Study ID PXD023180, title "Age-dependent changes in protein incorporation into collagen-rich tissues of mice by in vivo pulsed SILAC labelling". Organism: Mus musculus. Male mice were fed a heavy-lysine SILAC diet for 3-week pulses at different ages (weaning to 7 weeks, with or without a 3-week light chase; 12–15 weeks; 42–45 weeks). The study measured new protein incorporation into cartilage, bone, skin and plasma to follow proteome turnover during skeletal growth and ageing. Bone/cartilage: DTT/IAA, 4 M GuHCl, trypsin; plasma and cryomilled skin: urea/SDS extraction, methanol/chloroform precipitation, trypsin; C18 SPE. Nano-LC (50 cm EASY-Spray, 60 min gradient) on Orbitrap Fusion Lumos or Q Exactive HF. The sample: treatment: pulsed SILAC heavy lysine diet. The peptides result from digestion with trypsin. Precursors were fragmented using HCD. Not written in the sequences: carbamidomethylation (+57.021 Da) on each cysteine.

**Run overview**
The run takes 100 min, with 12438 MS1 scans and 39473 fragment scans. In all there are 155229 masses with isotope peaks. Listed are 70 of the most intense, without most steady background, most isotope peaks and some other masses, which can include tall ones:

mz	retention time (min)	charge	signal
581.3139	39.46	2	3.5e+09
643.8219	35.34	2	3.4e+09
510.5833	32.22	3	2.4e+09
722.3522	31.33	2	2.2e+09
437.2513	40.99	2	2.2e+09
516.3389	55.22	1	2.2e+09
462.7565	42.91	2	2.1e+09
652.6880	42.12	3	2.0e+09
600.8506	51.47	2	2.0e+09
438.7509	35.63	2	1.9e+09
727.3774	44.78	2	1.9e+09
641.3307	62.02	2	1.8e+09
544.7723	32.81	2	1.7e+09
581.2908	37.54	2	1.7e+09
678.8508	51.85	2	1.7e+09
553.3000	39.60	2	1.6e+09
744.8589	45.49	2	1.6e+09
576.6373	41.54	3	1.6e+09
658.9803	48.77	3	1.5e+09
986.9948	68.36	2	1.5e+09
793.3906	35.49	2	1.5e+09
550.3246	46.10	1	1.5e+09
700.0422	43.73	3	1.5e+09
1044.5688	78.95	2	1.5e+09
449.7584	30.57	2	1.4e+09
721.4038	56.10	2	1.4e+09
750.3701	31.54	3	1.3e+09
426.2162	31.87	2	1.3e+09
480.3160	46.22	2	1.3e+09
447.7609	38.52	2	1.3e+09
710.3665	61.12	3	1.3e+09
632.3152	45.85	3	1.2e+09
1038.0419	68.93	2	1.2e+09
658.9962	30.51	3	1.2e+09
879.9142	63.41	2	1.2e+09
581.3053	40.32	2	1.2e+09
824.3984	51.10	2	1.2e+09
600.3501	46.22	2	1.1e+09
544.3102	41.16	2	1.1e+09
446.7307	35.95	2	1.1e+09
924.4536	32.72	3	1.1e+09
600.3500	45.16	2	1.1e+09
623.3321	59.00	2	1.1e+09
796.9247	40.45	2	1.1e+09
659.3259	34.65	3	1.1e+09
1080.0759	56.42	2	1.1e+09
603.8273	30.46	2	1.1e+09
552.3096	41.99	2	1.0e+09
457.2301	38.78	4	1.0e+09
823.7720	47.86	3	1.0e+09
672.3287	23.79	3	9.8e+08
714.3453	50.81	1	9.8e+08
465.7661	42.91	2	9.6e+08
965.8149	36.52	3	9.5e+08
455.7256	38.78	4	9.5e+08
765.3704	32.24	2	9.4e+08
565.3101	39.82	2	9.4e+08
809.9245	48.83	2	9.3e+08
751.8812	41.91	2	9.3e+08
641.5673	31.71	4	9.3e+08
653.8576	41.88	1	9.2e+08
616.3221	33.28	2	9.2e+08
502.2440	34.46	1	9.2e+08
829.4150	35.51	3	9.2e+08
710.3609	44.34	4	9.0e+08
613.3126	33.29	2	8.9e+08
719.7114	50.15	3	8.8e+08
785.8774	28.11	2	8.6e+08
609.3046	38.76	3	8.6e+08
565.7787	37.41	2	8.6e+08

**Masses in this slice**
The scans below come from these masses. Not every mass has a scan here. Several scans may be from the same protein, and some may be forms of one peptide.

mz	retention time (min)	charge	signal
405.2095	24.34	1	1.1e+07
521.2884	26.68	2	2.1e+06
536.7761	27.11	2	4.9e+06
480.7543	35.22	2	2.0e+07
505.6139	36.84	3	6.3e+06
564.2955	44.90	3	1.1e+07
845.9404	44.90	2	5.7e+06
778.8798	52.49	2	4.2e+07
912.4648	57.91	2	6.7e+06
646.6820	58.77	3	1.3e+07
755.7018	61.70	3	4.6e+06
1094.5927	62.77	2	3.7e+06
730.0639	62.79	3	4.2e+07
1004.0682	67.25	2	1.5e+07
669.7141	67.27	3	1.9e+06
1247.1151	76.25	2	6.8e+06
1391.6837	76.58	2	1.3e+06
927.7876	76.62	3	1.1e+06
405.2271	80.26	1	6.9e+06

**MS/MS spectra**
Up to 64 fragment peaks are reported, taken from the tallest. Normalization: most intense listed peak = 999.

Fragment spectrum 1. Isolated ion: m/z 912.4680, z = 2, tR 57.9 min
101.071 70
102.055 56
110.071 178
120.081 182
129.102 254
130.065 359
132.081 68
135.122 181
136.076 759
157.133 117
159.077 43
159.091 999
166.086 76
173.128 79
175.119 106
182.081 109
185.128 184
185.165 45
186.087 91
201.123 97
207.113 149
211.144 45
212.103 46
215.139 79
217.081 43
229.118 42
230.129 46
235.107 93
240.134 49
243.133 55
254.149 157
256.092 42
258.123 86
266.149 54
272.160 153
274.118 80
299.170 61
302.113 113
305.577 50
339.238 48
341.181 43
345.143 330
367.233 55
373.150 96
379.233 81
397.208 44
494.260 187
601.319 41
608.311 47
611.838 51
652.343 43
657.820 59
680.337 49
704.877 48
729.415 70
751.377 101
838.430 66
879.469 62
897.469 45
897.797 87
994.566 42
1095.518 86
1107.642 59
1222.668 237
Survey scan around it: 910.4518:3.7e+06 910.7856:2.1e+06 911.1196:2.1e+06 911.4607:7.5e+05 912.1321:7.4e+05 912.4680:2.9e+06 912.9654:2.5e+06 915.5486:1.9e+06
Identified fragments:
* 182.081 = y(1)
* 345.143 = y(2)
* 1095.518 = y(9)
* 185.128 = b(2)
* 272.160 = b(3)
* 601.319 = b(6)
* 729.415 = b(7)
* 994.566 = b(10)
* 1107.642 = b(11)
* 1222.668 = b(12)
* 611.838 = b(12)++
* 704.877 = b(13)++
* 254.149 = b(3)-H2O
* 367.233 = b(4)-H2O
* 157.133 = a(2)
* 159.077 = internal-AS
* 173.128 = internal-SL-CO
* 201.123 = internal-SL
* 207.113 = internal-AY-CO
* 217.081 = internal-SE
* 229.118 = internal-ID
* 230.129 = internal-WA-CO
* 235.107 = internal-AY
* 258.123 = internal-WA
* 266.149 = internal-PPA
* 274.118 = internal-DW-CO
* 302.113 = internal-DW
* 373.150 = internal-DWA
* 379.233 = internal-PPAI
* 397.208 = internal-PAID
* 494.260 = internal-PPAID
* 680.337 = internal-PPAIDW
* 102.055 = imm. E
* 136.076 = imm. Y
* 159.091 = imm. W
Best hit: LASLSEKPPAIDWAYY - almost certain

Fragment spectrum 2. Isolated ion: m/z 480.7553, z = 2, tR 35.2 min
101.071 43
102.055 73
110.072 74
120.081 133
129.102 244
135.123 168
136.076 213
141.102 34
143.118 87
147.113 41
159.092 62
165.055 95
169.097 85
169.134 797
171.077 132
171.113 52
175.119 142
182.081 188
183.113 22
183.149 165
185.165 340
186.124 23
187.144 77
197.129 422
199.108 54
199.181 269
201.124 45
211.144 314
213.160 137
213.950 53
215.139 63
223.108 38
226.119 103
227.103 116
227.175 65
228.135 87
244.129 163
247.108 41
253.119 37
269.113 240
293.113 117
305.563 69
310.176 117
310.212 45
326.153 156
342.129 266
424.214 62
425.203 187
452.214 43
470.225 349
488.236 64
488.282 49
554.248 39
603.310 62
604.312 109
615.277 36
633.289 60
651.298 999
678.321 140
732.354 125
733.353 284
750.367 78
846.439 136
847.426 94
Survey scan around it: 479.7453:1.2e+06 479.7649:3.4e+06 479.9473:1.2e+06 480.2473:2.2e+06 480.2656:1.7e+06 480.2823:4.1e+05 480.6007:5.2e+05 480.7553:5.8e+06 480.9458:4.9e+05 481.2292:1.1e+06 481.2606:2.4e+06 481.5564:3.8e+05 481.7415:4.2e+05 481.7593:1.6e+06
Identified fragments:
* 182.081 = y(1)
* 310.176 = y(2)
* 425.203 = y(3)
* 554.248 = y(4)
* 651.298 = y(5)
* 326.153 = y(5)++
* 750.367 = y(6)
* 847.426 = y(7)
* 424.214 = y(7)++
* 211.144 = b(2)
* 310.212 = b(3)
* 269.113 = y(4)-NH3++
* 633.289 = y(5)-H2O
* 732.354 = y(6)-H2O
* 183.149 = a(2)
* 342.129 = internal-PED
* 470.225 = internal-PEDK
* 102.055 = imm. E
* 136.076 = imm. Y
Best hit: IPVPEDKY - almost certain

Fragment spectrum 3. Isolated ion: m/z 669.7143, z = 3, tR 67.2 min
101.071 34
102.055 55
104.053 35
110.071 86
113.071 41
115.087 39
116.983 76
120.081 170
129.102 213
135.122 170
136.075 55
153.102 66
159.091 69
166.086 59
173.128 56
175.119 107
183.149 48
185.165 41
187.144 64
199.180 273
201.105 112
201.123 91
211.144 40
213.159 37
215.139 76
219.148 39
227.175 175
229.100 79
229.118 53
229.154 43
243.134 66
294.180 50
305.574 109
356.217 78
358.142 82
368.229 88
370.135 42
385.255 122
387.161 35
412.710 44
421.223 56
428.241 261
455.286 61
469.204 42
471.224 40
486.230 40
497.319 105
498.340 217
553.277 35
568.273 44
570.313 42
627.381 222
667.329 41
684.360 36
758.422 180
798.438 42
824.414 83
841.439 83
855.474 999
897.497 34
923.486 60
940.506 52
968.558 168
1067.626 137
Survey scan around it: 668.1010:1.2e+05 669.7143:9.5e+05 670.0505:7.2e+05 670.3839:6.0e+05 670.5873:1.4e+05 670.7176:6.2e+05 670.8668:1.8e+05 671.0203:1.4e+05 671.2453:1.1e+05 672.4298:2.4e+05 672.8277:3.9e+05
Identified fragments:
* 175.119 = y(1)
* 385.255 = y(3)
* 498.340 = y(4)
* 627.381 = y(5)
* 758.422 = y(6)
* 855.474 = y(7)
* 428.241 = y(7)++
* 968.558 = y(8)
* 1067.626 = y(9)
* 227.175 = b(2)
* 356.217 = b(3)
* 455.286 = b(4)
* 570.313 = b(5)
* 684.360 = b(6)
* 841.439 = b(7)
* 421.223 = b(7)++
* 940.506 = b(8)
* 368.229 = y(3)-NH3
* 667.329 = b(6)-NH3
* 824.414 = b(7)-NH3
* 412.710 = b(7)-NH3++
* 923.486 = b(8)-NH3
* 199.180 = a(2)
* 183.149 = internal-LP-CO
* 185.165 = internal-VL-CO
* 201.105 = internal-PM-CO
* 201.123 = internal-EV-CO
* 211.144 = internal-LP
* 213.159 = internal-VL
* 215.139 = internal-LE-CO
* 229.100 = internal-PM
* 229.118 = internal-EV
* 243.134 = internal-LE
* 358.142 = internal-PME
* 387.161 = internal-DNR[Deamidated]
* 471.224 = internal-LPME
* 486.230 = internal-VDNR[Deamidated]
* 102.055 = imm. E
* 104.053 = imm. M
Best hit: LLEVDNR[Deamidated]VVLPMELPIR - highly likely

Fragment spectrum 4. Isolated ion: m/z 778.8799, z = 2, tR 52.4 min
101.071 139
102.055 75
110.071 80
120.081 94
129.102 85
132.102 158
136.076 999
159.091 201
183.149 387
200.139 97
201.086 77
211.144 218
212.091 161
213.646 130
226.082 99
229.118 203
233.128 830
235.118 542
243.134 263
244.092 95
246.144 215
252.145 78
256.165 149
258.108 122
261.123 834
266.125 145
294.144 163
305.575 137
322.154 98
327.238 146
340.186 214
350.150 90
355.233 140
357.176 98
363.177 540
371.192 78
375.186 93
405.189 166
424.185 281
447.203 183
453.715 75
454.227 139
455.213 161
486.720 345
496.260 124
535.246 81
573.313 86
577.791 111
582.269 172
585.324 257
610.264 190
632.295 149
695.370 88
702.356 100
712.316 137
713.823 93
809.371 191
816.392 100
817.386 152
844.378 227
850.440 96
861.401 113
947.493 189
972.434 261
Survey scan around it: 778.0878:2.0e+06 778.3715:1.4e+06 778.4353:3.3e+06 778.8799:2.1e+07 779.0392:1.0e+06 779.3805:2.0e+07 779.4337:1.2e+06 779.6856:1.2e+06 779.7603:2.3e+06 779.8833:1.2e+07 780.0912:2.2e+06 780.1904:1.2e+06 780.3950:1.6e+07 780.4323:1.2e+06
Identified fragments:
* 132.102 = y(1)
* 246.144 = y(2)
* 375.186 = y(3)
* 585.324 = y(5)
* 850.440 = y(7)
* 947.493 = y(8)
* 261.123 = b(2)
* 424.185 = b(3)
* 610.264 = b(4)
* 844.378 = b(6)
* 972.434 = b(7)
* 486.720 = b(7)++
* 535.246 = b(8)++
* 229.118 = y(2)-NH3
* 357.176 = y(3)-H2O
* 695.370 = y(6)-H2O
* 233.128 = a(2)
* 582.269 = a(4)
* 183.149 = internal-PI-CO
* 211.144 = internal-PI
* 226.082 = internal-EN-H2O
* 235.118 = internal-PH
* 243.134 = internal-IE
* 244.092 = internal-EN
* 266.125 = internal-HQ
* 322.154 = internal-YW-CO
* 340.186 = internal-PIE
* 350.150 = internal-YW
* 363.177 = internal-PHQ
* 447.203 = internal-PYW
* 454.227 = internal-PIEN
* 573.313 = internal-PHQPI
* 702.356 = internal-PHQPIE
* 809.371 = internal-PYWPHQ
* 101.071 = imm. Q
* 102.055 = imm. E
* 110.071 = imm. H
* 136.076 = imm. Y
* 159.091 = imm. W
Best hit: YPYWPHQPIENL - almost certain

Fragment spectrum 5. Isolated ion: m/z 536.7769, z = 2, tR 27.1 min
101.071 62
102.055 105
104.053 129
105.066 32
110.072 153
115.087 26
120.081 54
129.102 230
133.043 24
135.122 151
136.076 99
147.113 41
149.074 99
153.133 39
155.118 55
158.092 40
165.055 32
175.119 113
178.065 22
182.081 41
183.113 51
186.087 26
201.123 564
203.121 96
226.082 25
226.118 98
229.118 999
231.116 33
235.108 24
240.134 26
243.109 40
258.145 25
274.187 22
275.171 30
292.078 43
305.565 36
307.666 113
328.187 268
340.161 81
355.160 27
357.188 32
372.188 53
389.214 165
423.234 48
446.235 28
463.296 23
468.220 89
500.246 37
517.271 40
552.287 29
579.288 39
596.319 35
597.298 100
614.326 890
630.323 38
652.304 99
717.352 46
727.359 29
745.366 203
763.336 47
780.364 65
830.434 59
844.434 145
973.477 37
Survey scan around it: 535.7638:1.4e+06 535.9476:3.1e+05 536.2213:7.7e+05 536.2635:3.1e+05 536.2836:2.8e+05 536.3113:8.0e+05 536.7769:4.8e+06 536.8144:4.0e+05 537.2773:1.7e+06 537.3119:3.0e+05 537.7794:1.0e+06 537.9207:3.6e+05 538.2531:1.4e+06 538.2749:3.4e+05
Identified fragments:
* 147.113 = y(1)
* 275.171 = y(2)
* 389.214 = y(3)
* 517.271 = y(4)
* 614.326 = y(5)
* 307.666 = y(5)++
* 745.366 = y(6)
* 844.434 = y(7)
* 973.477 = y(8)
* 229.118 = b(2)
* 328.187 = b(3)
* 129.102 = y(1)-H2O
* 258.145 = y(2)-NH3
* 372.188 = y(3)-NH3
* 500.246 = y(4)-NH3
* 597.298 = y(5)-NH3
* 780.364 = b(7)-H2O
* 201.123 = a(2)
* 203.121 = internal-VM-CO
* 226.118 = internal-PQ
* 231.116 = internal-VM
* 243.109 = internal-QN
* 340.161 = internal-PQN
* 468.220 = internal-PQNQ
* 101.071 = imm. Q
* 102.055 = imm. E
* 104.053 = imm. M
Best hit: VEVMPQNQK - almost certain

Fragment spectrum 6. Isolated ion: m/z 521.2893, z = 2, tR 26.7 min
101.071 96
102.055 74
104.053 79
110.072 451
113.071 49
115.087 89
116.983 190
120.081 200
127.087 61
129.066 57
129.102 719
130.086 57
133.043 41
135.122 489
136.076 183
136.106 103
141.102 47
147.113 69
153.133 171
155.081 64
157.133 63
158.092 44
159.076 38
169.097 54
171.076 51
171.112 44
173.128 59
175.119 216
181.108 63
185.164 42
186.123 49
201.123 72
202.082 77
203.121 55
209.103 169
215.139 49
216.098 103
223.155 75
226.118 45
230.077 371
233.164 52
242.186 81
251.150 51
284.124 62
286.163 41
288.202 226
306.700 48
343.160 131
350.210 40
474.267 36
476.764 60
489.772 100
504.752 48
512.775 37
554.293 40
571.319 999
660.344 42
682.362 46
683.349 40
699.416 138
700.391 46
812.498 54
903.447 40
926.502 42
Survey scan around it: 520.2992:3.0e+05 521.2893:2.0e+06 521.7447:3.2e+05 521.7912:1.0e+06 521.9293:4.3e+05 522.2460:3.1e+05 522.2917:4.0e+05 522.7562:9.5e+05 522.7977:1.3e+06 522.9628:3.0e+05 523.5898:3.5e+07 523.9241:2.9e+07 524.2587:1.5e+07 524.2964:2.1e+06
Identified fragments:
* 175.119 = y(1)
* 288.202 = y(2)
* 474.267 = y(4)
* 571.319 = y(5)
* 286.163 = y(5)++
* 699.416 = y(6)
* 350.210 = y(6)++
* 812.498 = y(7)
* 230.077 = b(2)
* 343.160 = b(3)
* 158.092 = y(1)-NH3
* 554.293 = y(5)-NH3
* 202.082 = a(2)
* 512.775 = prec-NH3++
* 284.124 = internal-PGE
* 102.055 = imm. E
Best hit: NDLKPGELR - almost certain

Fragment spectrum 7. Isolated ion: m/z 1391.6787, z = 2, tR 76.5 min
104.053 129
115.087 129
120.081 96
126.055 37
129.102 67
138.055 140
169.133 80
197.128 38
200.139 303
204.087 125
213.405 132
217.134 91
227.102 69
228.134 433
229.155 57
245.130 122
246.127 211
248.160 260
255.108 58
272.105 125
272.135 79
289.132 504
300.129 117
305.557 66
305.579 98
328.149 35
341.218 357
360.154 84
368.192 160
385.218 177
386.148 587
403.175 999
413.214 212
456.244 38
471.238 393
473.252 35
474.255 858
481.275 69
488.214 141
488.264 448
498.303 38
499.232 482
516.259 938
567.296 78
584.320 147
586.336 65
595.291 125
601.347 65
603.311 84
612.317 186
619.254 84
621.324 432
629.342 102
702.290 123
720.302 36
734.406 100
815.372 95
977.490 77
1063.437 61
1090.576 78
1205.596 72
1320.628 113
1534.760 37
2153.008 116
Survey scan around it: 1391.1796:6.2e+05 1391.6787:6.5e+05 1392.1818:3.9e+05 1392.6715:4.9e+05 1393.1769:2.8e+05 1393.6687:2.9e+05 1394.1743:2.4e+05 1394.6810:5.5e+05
Identified fragments:
* 248.160 = y(2)
* 474.255 = y(4)
* 621.324 = y(5)
* 734.406 = y(6)
* 977.490 = y(8)
* 1090.576 = y(9)
* 1205.596 = y(10)
* 1320.628 = y(11)
* 1534.760 = y(13)
* 2153.008 = y(18)
* 403.175 = b(3)
* 516.259 = b(4)
* 629.342 = b(5)
* 129.102 = y(1)-H2O
* 456.244 = y(4)-H2O
* 603.311 = y(5)-H2O
* 386.148 = b(3)-NH3
* 499.232 = b(4)-NH3
* 612.317 = b(5)-NH3
* 488.264 = a(4)
* 601.347 = a(5)
* 200.139 = internal-LN-CO
* 217.134 = internal-PF-CO
* 227.102 = internal-PE
* 228.134 = internal-LN
* 245.130 = internal-PF
* 272.135 = internal-RN[Deamidated]
* 328.149 = internal-PET
* 360.154 = internal-PFD
* 385.218 = internal-RN[Deamidated]I
* 488.214 = internal-PFDQ
* 498.303 = internal-RN[Deamidated]II
* 619.254 = internal-PFDQM
* 720.302 = internal-PFDQMT
* 104.053 = imm. M
* 120.081 = imm. F
Best hit: MRN[Deamidated]IIPFDQMTIDDLNEIFPETK at M+1 - highly likely

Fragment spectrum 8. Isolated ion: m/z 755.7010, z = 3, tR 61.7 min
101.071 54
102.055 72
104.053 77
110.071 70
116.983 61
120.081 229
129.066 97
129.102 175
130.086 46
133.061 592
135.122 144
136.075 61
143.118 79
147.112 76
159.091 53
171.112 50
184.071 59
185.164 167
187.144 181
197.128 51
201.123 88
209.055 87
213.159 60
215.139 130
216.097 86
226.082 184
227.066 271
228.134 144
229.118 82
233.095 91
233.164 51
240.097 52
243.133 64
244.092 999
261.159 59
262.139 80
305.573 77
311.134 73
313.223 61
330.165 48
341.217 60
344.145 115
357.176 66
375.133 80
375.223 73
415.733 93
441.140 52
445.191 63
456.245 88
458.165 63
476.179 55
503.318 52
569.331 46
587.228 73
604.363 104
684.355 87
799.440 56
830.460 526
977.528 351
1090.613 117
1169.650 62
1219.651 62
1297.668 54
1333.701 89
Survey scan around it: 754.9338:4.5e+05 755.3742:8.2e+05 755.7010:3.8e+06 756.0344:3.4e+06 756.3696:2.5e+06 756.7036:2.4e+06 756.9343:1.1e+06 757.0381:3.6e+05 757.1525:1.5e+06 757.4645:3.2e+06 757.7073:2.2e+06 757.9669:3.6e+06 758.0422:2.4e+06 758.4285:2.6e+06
Identified fragments:
* 147.112 = y(1)
* 262.139 = y(2)
* 375.223 = y(3)
* 503.318 = y(4)
* 604.363 = y(5)
* 830.460 = y(7)
* 415.733 = y(7)++
* 977.528 = y(8)
* 1090.613 = y(9)
* 1219.651 = y(10)
* 1333.701 = y(11)
* 244.092 = b(2)
* 375.133 = b(3)
* 476.179 = b(4)
* 129.102 = y(1)-H2O
* 130.086 = y(1)-NH3
* 226.082 = b(2)-H2O
* 227.066 = b(2)-NH3
* 458.165 = b(4)-H2O
* 216.097 = a(2)
* 187.144 = internal-TI-CO
* 197.128 = internal-TI-H2O
* 201.123 = internal-ID-CO
* 215.139 = internal-TI
* 228.134 = internal-LN
* 229.118 = internal-ID
* 233.095 = internal-MT
* 233.164 = internal-IF-CO
* 243.133 = internal-EI
* 261.159 = internal-IF
* 330.165 = internal-TID
* 344.145 = internal-IDD
* 357.176 = internal-LNE
* 445.191 = internal-TIDD
* 456.245 = internal-PETK
* 569.331 = internal-PETKL
* 684.355 = internal-PETKLD
* 101.071 = imm. Q
* 102.055 = imm. E
* 104.053 = imm. M
* 120.081 = imm. F
Best hit: DQMTIDDLNEIFPETKLDK - almost certain

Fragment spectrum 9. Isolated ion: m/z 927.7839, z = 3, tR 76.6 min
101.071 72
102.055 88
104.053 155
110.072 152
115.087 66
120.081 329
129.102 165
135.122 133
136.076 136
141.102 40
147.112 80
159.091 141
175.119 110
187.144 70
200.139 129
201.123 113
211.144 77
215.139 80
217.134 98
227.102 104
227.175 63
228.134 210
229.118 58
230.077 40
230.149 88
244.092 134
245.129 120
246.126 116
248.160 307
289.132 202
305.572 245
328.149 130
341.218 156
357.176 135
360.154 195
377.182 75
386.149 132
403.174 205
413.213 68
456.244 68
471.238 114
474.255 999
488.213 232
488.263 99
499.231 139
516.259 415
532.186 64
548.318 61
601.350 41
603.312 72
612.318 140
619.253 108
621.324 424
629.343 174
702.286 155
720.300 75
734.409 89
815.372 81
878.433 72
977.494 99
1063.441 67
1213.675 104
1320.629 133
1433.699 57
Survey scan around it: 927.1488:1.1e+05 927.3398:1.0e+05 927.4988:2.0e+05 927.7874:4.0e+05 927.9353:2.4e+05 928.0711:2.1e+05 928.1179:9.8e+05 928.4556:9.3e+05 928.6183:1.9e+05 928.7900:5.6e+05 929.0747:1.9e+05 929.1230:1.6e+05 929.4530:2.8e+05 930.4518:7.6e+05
Identified fragments:
* 147.112 = y(1)
* 248.160 = y(2)
* 474.255 = y(4)
* 621.324 = y(5)
* 734.409 = y(6)
* 977.494 = y(8)
* 1320.629 = y(11)
* 289.132 = b(2)
* 403.174 = b(3)
* 516.259 = b(4)
* 629.343 = b(5)
* 129.102 = y(1)-H2O
* 230.149 = y(2)-H2O
* 456.244 = y(4)-H2O
* 229.118 = y(4)-NH3++
* 386.149 = b(3)-NH3
* 499.231 = b(4)-NH3
* 612.318 = b(5)-NH3
* 488.263 = a(4)
* 601.350 = a(5)
* 187.144 = internal-TI-CO
* 200.139 = internal-NI-CO
* 211.144 = internal-IP
* 215.139 = internal-TI
* 217.134 = internal-PF-CO
* 227.102 = internal-PE
* 227.175 = internal-II
* 228.134 = internal-NI
* 244.092 = internal-DQ
* 245.129 = internal-PF
* 328.149 = internal-PET
* 341.218 = internal-NII
* 357.176 = internal-LNE
* 360.154 = internal-PFD
* 488.213 = internal-PFDQ
* 619.253 = internal-PFDQM
* 720.300 = internal-PFDQMT
* 101.071 = imm. Q
* 102.055 = imm. E
* 104.053 = imm. M
* 120.081 = imm. F
Best hit: MR[Deamidated]NIIPFDQMTIDDLNEIFPETK - highly likely

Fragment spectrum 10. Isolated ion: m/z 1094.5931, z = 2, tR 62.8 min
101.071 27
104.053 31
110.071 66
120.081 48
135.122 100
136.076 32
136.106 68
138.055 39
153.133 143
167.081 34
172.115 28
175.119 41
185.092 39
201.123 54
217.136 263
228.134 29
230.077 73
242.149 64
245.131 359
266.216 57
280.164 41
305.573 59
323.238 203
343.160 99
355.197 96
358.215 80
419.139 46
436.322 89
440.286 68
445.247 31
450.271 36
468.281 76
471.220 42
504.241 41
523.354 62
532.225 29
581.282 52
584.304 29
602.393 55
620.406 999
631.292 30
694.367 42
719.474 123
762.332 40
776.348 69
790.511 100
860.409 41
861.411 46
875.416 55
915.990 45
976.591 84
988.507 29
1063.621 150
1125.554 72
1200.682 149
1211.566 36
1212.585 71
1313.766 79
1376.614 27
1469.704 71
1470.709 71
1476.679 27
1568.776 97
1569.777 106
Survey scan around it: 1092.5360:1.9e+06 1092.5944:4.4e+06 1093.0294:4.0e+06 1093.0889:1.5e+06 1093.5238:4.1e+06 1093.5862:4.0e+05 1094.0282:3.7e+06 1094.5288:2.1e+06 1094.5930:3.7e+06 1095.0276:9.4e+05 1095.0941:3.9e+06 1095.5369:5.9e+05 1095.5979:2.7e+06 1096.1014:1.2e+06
Identified fragments:
* 153.133 = y(1)
* 266.216 = y(2)
* 323.238 = y(3)
* 436.322 = y(4)
* 523.354 = y(5)
* 620.406 = y(6)
* 719.474 = y(7)
* 790.511 = y(8)
* 976.591 = y(9)
* 1063.621 = y(10)
* 1200.682 = y(11)
* 1313.766 = y(12)
* 915.990 = y(17)++
* 245.131 = b(2)
* 358.215 = b(3)
* 445.247 = b(4)
* 776.348 = b(7)
* 875.416 = b(8)
* 988.507 = b(9)
* 1125.554 = b(10)
* 1212.585 = b(11)
* 1469.704 = b(13)
* 1568.776 = b(14)
* 135.122 = y(1)-H2O
* 136.106 = y(1)-NH3
* 602.393 = y(6)-H2O
* 217.136 = a(2)
* 167.081 = internal-PS-H2O
* 185.092 = internal-PS
* 201.123 = internal-IS
* 355.197 = internal-AVPS
* 419.139 = internal-SSED
* 468.281 = internal-PSLGL
* 104.053 = imm. M
* 110.071 = imm. H
* 1470.709 = b(13) isotope
* 1569.777 = b(14) isotope
Best hit: MLISSEDVLHSWAVPSLGLK[Label:13C(6)] - almost certain

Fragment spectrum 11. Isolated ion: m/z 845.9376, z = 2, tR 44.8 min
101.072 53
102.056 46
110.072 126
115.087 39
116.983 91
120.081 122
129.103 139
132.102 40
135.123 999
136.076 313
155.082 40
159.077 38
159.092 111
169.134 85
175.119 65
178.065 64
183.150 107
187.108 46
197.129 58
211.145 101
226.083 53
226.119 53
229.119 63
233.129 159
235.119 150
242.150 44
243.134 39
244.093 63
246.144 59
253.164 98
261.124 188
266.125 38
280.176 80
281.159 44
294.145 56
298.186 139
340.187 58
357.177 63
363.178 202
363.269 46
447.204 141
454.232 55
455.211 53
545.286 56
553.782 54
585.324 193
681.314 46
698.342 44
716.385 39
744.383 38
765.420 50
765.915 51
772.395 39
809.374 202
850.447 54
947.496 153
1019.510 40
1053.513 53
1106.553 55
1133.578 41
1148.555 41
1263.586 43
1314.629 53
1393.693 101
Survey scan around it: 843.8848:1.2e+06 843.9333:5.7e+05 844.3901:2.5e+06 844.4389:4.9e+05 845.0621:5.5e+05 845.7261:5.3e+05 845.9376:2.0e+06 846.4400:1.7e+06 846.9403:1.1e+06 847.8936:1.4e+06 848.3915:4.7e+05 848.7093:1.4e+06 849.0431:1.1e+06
Compared with scan 4, the neutral mass is about 134.12 Da heavier. Shared peaks include scan 4's y(1), y(2), y(5), y(7) and y(8). Moved by the same mass, divided by the ion's charge: scan 4's b(4) to 744.383 (b(5) here), b(7) to 1106.553 (b(8) here), b(7)++ to 553.782 (b(8)++ here).
Identified fragments:
* 132.102 = y(1)
* 246.144 = y(2)
* 585.324 = y(5)
* 850.447 = y(7)
* 947.496 = y(8)
* 1133.578 = y(9)
* 1393.693 = y(11)
* 298.186 = b(2)
* 744.383 = b(5)
* 1106.553 = b(8)
* 553.782 = b(8)++
* 229.119 = y(2)-NH3
* 357.177 = y(3)-H2O
* 280.176 = b(2)-H2O
* 281.159 = b(2)-NH3
* 716.385 = a(5)
* 340.187 = internal-PIE
* 363.178 = internal-PHQ
* 447.204 = internal-PYW
* 454.232 = internal-PIEN
* 681.314 = internal-PYWPH
* 809.374 = internal-PYWPHQ
* 101.072 = imm. Q
* 102.056 = imm. E
* 110.072 = imm. H
* 136.076 = imm. Y
* 159.092 = imm. W
Best hit: K[Label:13C(6)]YPYWPHQPIENL - almost certain

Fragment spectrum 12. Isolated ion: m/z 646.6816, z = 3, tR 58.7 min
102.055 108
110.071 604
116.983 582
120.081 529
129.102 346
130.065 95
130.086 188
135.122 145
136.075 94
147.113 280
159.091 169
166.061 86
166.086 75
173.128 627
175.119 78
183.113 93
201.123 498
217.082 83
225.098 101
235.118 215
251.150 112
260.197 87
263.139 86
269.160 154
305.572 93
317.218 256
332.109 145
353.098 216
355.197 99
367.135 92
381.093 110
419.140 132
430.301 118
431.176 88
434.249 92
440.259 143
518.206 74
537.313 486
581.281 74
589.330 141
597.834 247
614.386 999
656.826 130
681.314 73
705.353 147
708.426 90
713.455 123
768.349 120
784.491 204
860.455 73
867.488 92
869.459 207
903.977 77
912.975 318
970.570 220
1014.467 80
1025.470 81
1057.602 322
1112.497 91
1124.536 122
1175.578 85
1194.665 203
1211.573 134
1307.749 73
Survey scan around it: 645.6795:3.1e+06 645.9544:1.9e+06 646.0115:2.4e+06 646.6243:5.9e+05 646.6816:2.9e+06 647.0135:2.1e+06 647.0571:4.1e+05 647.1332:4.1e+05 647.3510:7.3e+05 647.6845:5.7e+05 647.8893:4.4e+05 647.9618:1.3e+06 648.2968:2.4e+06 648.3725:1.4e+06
Identified fragments:
* 147.113 = y(1)
* 260.197 = y(2)
* 317.218 = y(3)
* 430.301 = y(4)
* 614.386 = y(6)
* 713.455 = y(7)
* 784.491 = y(8)
* 970.570 = y(9)
* 1057.602 = y(10)
* 1194.665 = y(11)
* 597.834 = y(11)++
* 1307.749 = y(12)
* 869.459 = y(16)++
* 912.975 = y(17)++
* 201.123 = b(2)
* 129.102 = y(1)-H2O
* 130.086 = y(1)-NH3
* 860.455 = y(16)-H2O++
* 903.977 = y(17)-H2O++
* 183.113 = b(2)-H2O
* 173.128 = a(2)
* 217.082 = internal-SE
* 225.098 = internal-HS
* 251.150 = internal-LH
* 332.109 = internal-SED
* 355.197 = internal-AVPS
* 419.140 = internal-SSED
* 431.176 = internal-SEDV
* 102.055 = imm. E
* 110.071 = imm. H
* 159.091 = imm. W
Best hit: ISSEDVLHSWAVPSLGLK - almost certain

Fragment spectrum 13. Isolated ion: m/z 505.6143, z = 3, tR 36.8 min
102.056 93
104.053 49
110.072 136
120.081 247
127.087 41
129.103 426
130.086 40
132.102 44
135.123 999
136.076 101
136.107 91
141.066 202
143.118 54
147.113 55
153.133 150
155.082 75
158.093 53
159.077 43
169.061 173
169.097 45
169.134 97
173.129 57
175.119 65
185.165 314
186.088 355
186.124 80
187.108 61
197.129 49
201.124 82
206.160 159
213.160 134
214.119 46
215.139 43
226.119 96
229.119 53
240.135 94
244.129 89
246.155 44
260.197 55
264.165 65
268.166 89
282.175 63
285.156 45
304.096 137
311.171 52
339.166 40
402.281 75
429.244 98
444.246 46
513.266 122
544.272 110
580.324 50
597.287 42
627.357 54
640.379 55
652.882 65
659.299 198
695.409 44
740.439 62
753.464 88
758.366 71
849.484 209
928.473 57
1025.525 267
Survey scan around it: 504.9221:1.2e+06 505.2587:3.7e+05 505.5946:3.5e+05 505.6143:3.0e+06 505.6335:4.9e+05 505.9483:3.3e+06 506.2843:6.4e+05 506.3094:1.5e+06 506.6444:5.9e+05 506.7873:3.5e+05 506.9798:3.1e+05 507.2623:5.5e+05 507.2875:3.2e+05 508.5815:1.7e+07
Identified fragments:
* 153.133 = y(1)
* 282.175 = y(2)
* 429.244 = y(3)
* 544.272 = y(4)
* 659.299 = y(5)
* 758.366 = y(6)
* 928.473 = y(8)
* 1025.525 = y(9)
* 513.266 = y(9)++
* 580.324 = y(10)++
* 186.088 = b(2)
* 285.156 = b(3)
* 135.123 = y(1)-H2O
* 136.107 = y(1)-NH3
* 264.165 = y(2)-H2O
* 169.061 = b(2)-NH3
* 339.166 = b(4)-NH3
* 627.357 = b(7)-NH3
* 740.439 = b(8)-NH3
* 158.093 = a(2)
* 268.166 = internal-PGL
* 402.281 = internal-VAK[Label:13C(6)]P
* 597.287 = internal-PGLVDD
* 102.056 = imm. E
* 120.081 = imm. F
Best hit: ANVAK[Label:13C(6)]PGLVDDFEK[Label:13C(6)] - almost certain

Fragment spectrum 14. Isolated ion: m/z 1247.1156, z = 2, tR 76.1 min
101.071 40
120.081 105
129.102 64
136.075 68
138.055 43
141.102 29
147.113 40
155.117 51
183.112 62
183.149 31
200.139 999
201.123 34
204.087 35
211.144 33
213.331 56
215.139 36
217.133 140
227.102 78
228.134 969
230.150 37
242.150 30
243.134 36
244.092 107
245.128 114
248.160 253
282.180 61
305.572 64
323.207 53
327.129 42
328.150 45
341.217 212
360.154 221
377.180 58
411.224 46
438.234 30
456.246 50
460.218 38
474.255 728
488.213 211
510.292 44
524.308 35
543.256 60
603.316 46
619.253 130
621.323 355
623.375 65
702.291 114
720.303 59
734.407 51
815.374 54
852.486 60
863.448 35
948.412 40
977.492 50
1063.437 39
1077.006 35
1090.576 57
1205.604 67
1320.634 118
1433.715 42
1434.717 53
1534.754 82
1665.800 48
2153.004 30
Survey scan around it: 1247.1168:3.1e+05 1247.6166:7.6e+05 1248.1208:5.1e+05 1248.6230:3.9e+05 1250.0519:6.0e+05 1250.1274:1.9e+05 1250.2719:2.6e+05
Compared with scan 9, this peptide measures about 288.11 Da lighter. The peaks in common include scan 9's y(1), y(2), y(4), y(5), y(6), y(8) and y(11).
Identified fragments:
* 147.113 = y(1)
* 248.160 = y(2)
* 474.255 = y(4)
* 621.323 = y(5)
* 734.407 = y(6)
* 863.448 = y(7)
* 977.492 = y(8)
* 1090.576 = y(9)
* 1205.604 = y(10)
* 1320.634 = y(11)
* 1433.715 = y(12)
* 1534.754 = y(13)
* 1665.800 = y(14)
* 2153.004 = y(18)
* 1077.006 = y(18)++
* 228.134 = b(2)
* 341.217 = b(3)
* 129.102 = y(1)-H2O
* 230.150 = y(2)-H2O
* 456.246 = y(4)-H2O
* 323.207 = b(3)-H2O
* 200.139 = a(2)
* 183.149 = internal-IP-CO
* 211.144 = internal-IP
* 215.139 = internal-TI
* 217.133 = internal-PF-CO
* 227.102 = internal-PE
* 243.134 = internal-EI
* 244.092 = internal-DQ
* 245.128 = internal-PF
* 328.150 = internal-PET
* 360.154 = internal-PFD
* 488.213 = internal-PFDQ
* 619.253 = internal-PFDQM
* 720.303 = internal-PFDQMT
* 101.071 = imm. Q
* 120.081 = imm. F
* 1434.717 = y(12) isotope
Best hit: NIIPFDQMTIDDLNEIFPETK - almost certain

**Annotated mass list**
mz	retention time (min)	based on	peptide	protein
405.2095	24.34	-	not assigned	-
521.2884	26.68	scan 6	NDLKPGELR	Mtco2
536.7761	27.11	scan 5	VEVMPQNQK	Atp5pd
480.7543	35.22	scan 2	IPVPEDKY	Atp5pd
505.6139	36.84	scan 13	ANVAK[Label:13C(6)]PGLVDDFEK[Label:13C(6)]	Atp5pd
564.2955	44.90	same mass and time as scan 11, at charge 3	K[Label:13C(6)]YPYWPHQPIENL	Atp5pd
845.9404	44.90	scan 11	K[Label:13C(6)]YPYWPHQPIENL	Atp5pd
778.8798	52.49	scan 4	YPYWPHQPIENL	Atp5pd
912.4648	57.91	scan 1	LASLSEKPPAIDWAYY	Atp5pd
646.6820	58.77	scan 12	ISSEDVLHSWAVPSLGLK	Mtco2
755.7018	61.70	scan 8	DQMTIDDLNEIFPETKLDK	Atp5pd
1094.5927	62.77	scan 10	MLISSEDVLHSWAVPSLGLK[Label:13C(6)]	Mtco2
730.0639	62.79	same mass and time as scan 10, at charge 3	MLISSEDVLHSWAVPSLGLK[Label:13C(6)]	Mtco2
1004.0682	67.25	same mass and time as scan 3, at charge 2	LLEVDNR[Deamidated]VVLPMELPIR	Mtco2
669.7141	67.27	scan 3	LLEVDNR[Deamidated]VVLPMELPIR	Mtco2
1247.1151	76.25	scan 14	NIIPFDQMTIDDLNEIFPETK	Atp5pd
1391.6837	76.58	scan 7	MRN[Deamidated]IIPFDQMTIDDLNEIFPETK at M+1	Atp5pd
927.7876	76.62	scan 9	MR[Deamidated]NIIPFDQMTIDDLNEIFPETK	Atp5pd
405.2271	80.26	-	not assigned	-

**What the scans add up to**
- Scans 1, 2, 4, 5, 7, 8, 9, 11, 13 and 14: 9 peptides of ATP synthase peripheral stalk subunit d, mitochondrial (Atp5pd, Q9DCX2). These scans cover residues 17-25, 42-57, 59-72, 79-86, 122-147 and 149-161 of its 161 residues.
- Scans 3, 6, 10 and 12: 4 peptides of Cytochrome c oxidase subunit 2 (Mtco2, P00405). These scans cover residues 126-171 of its 227 residues.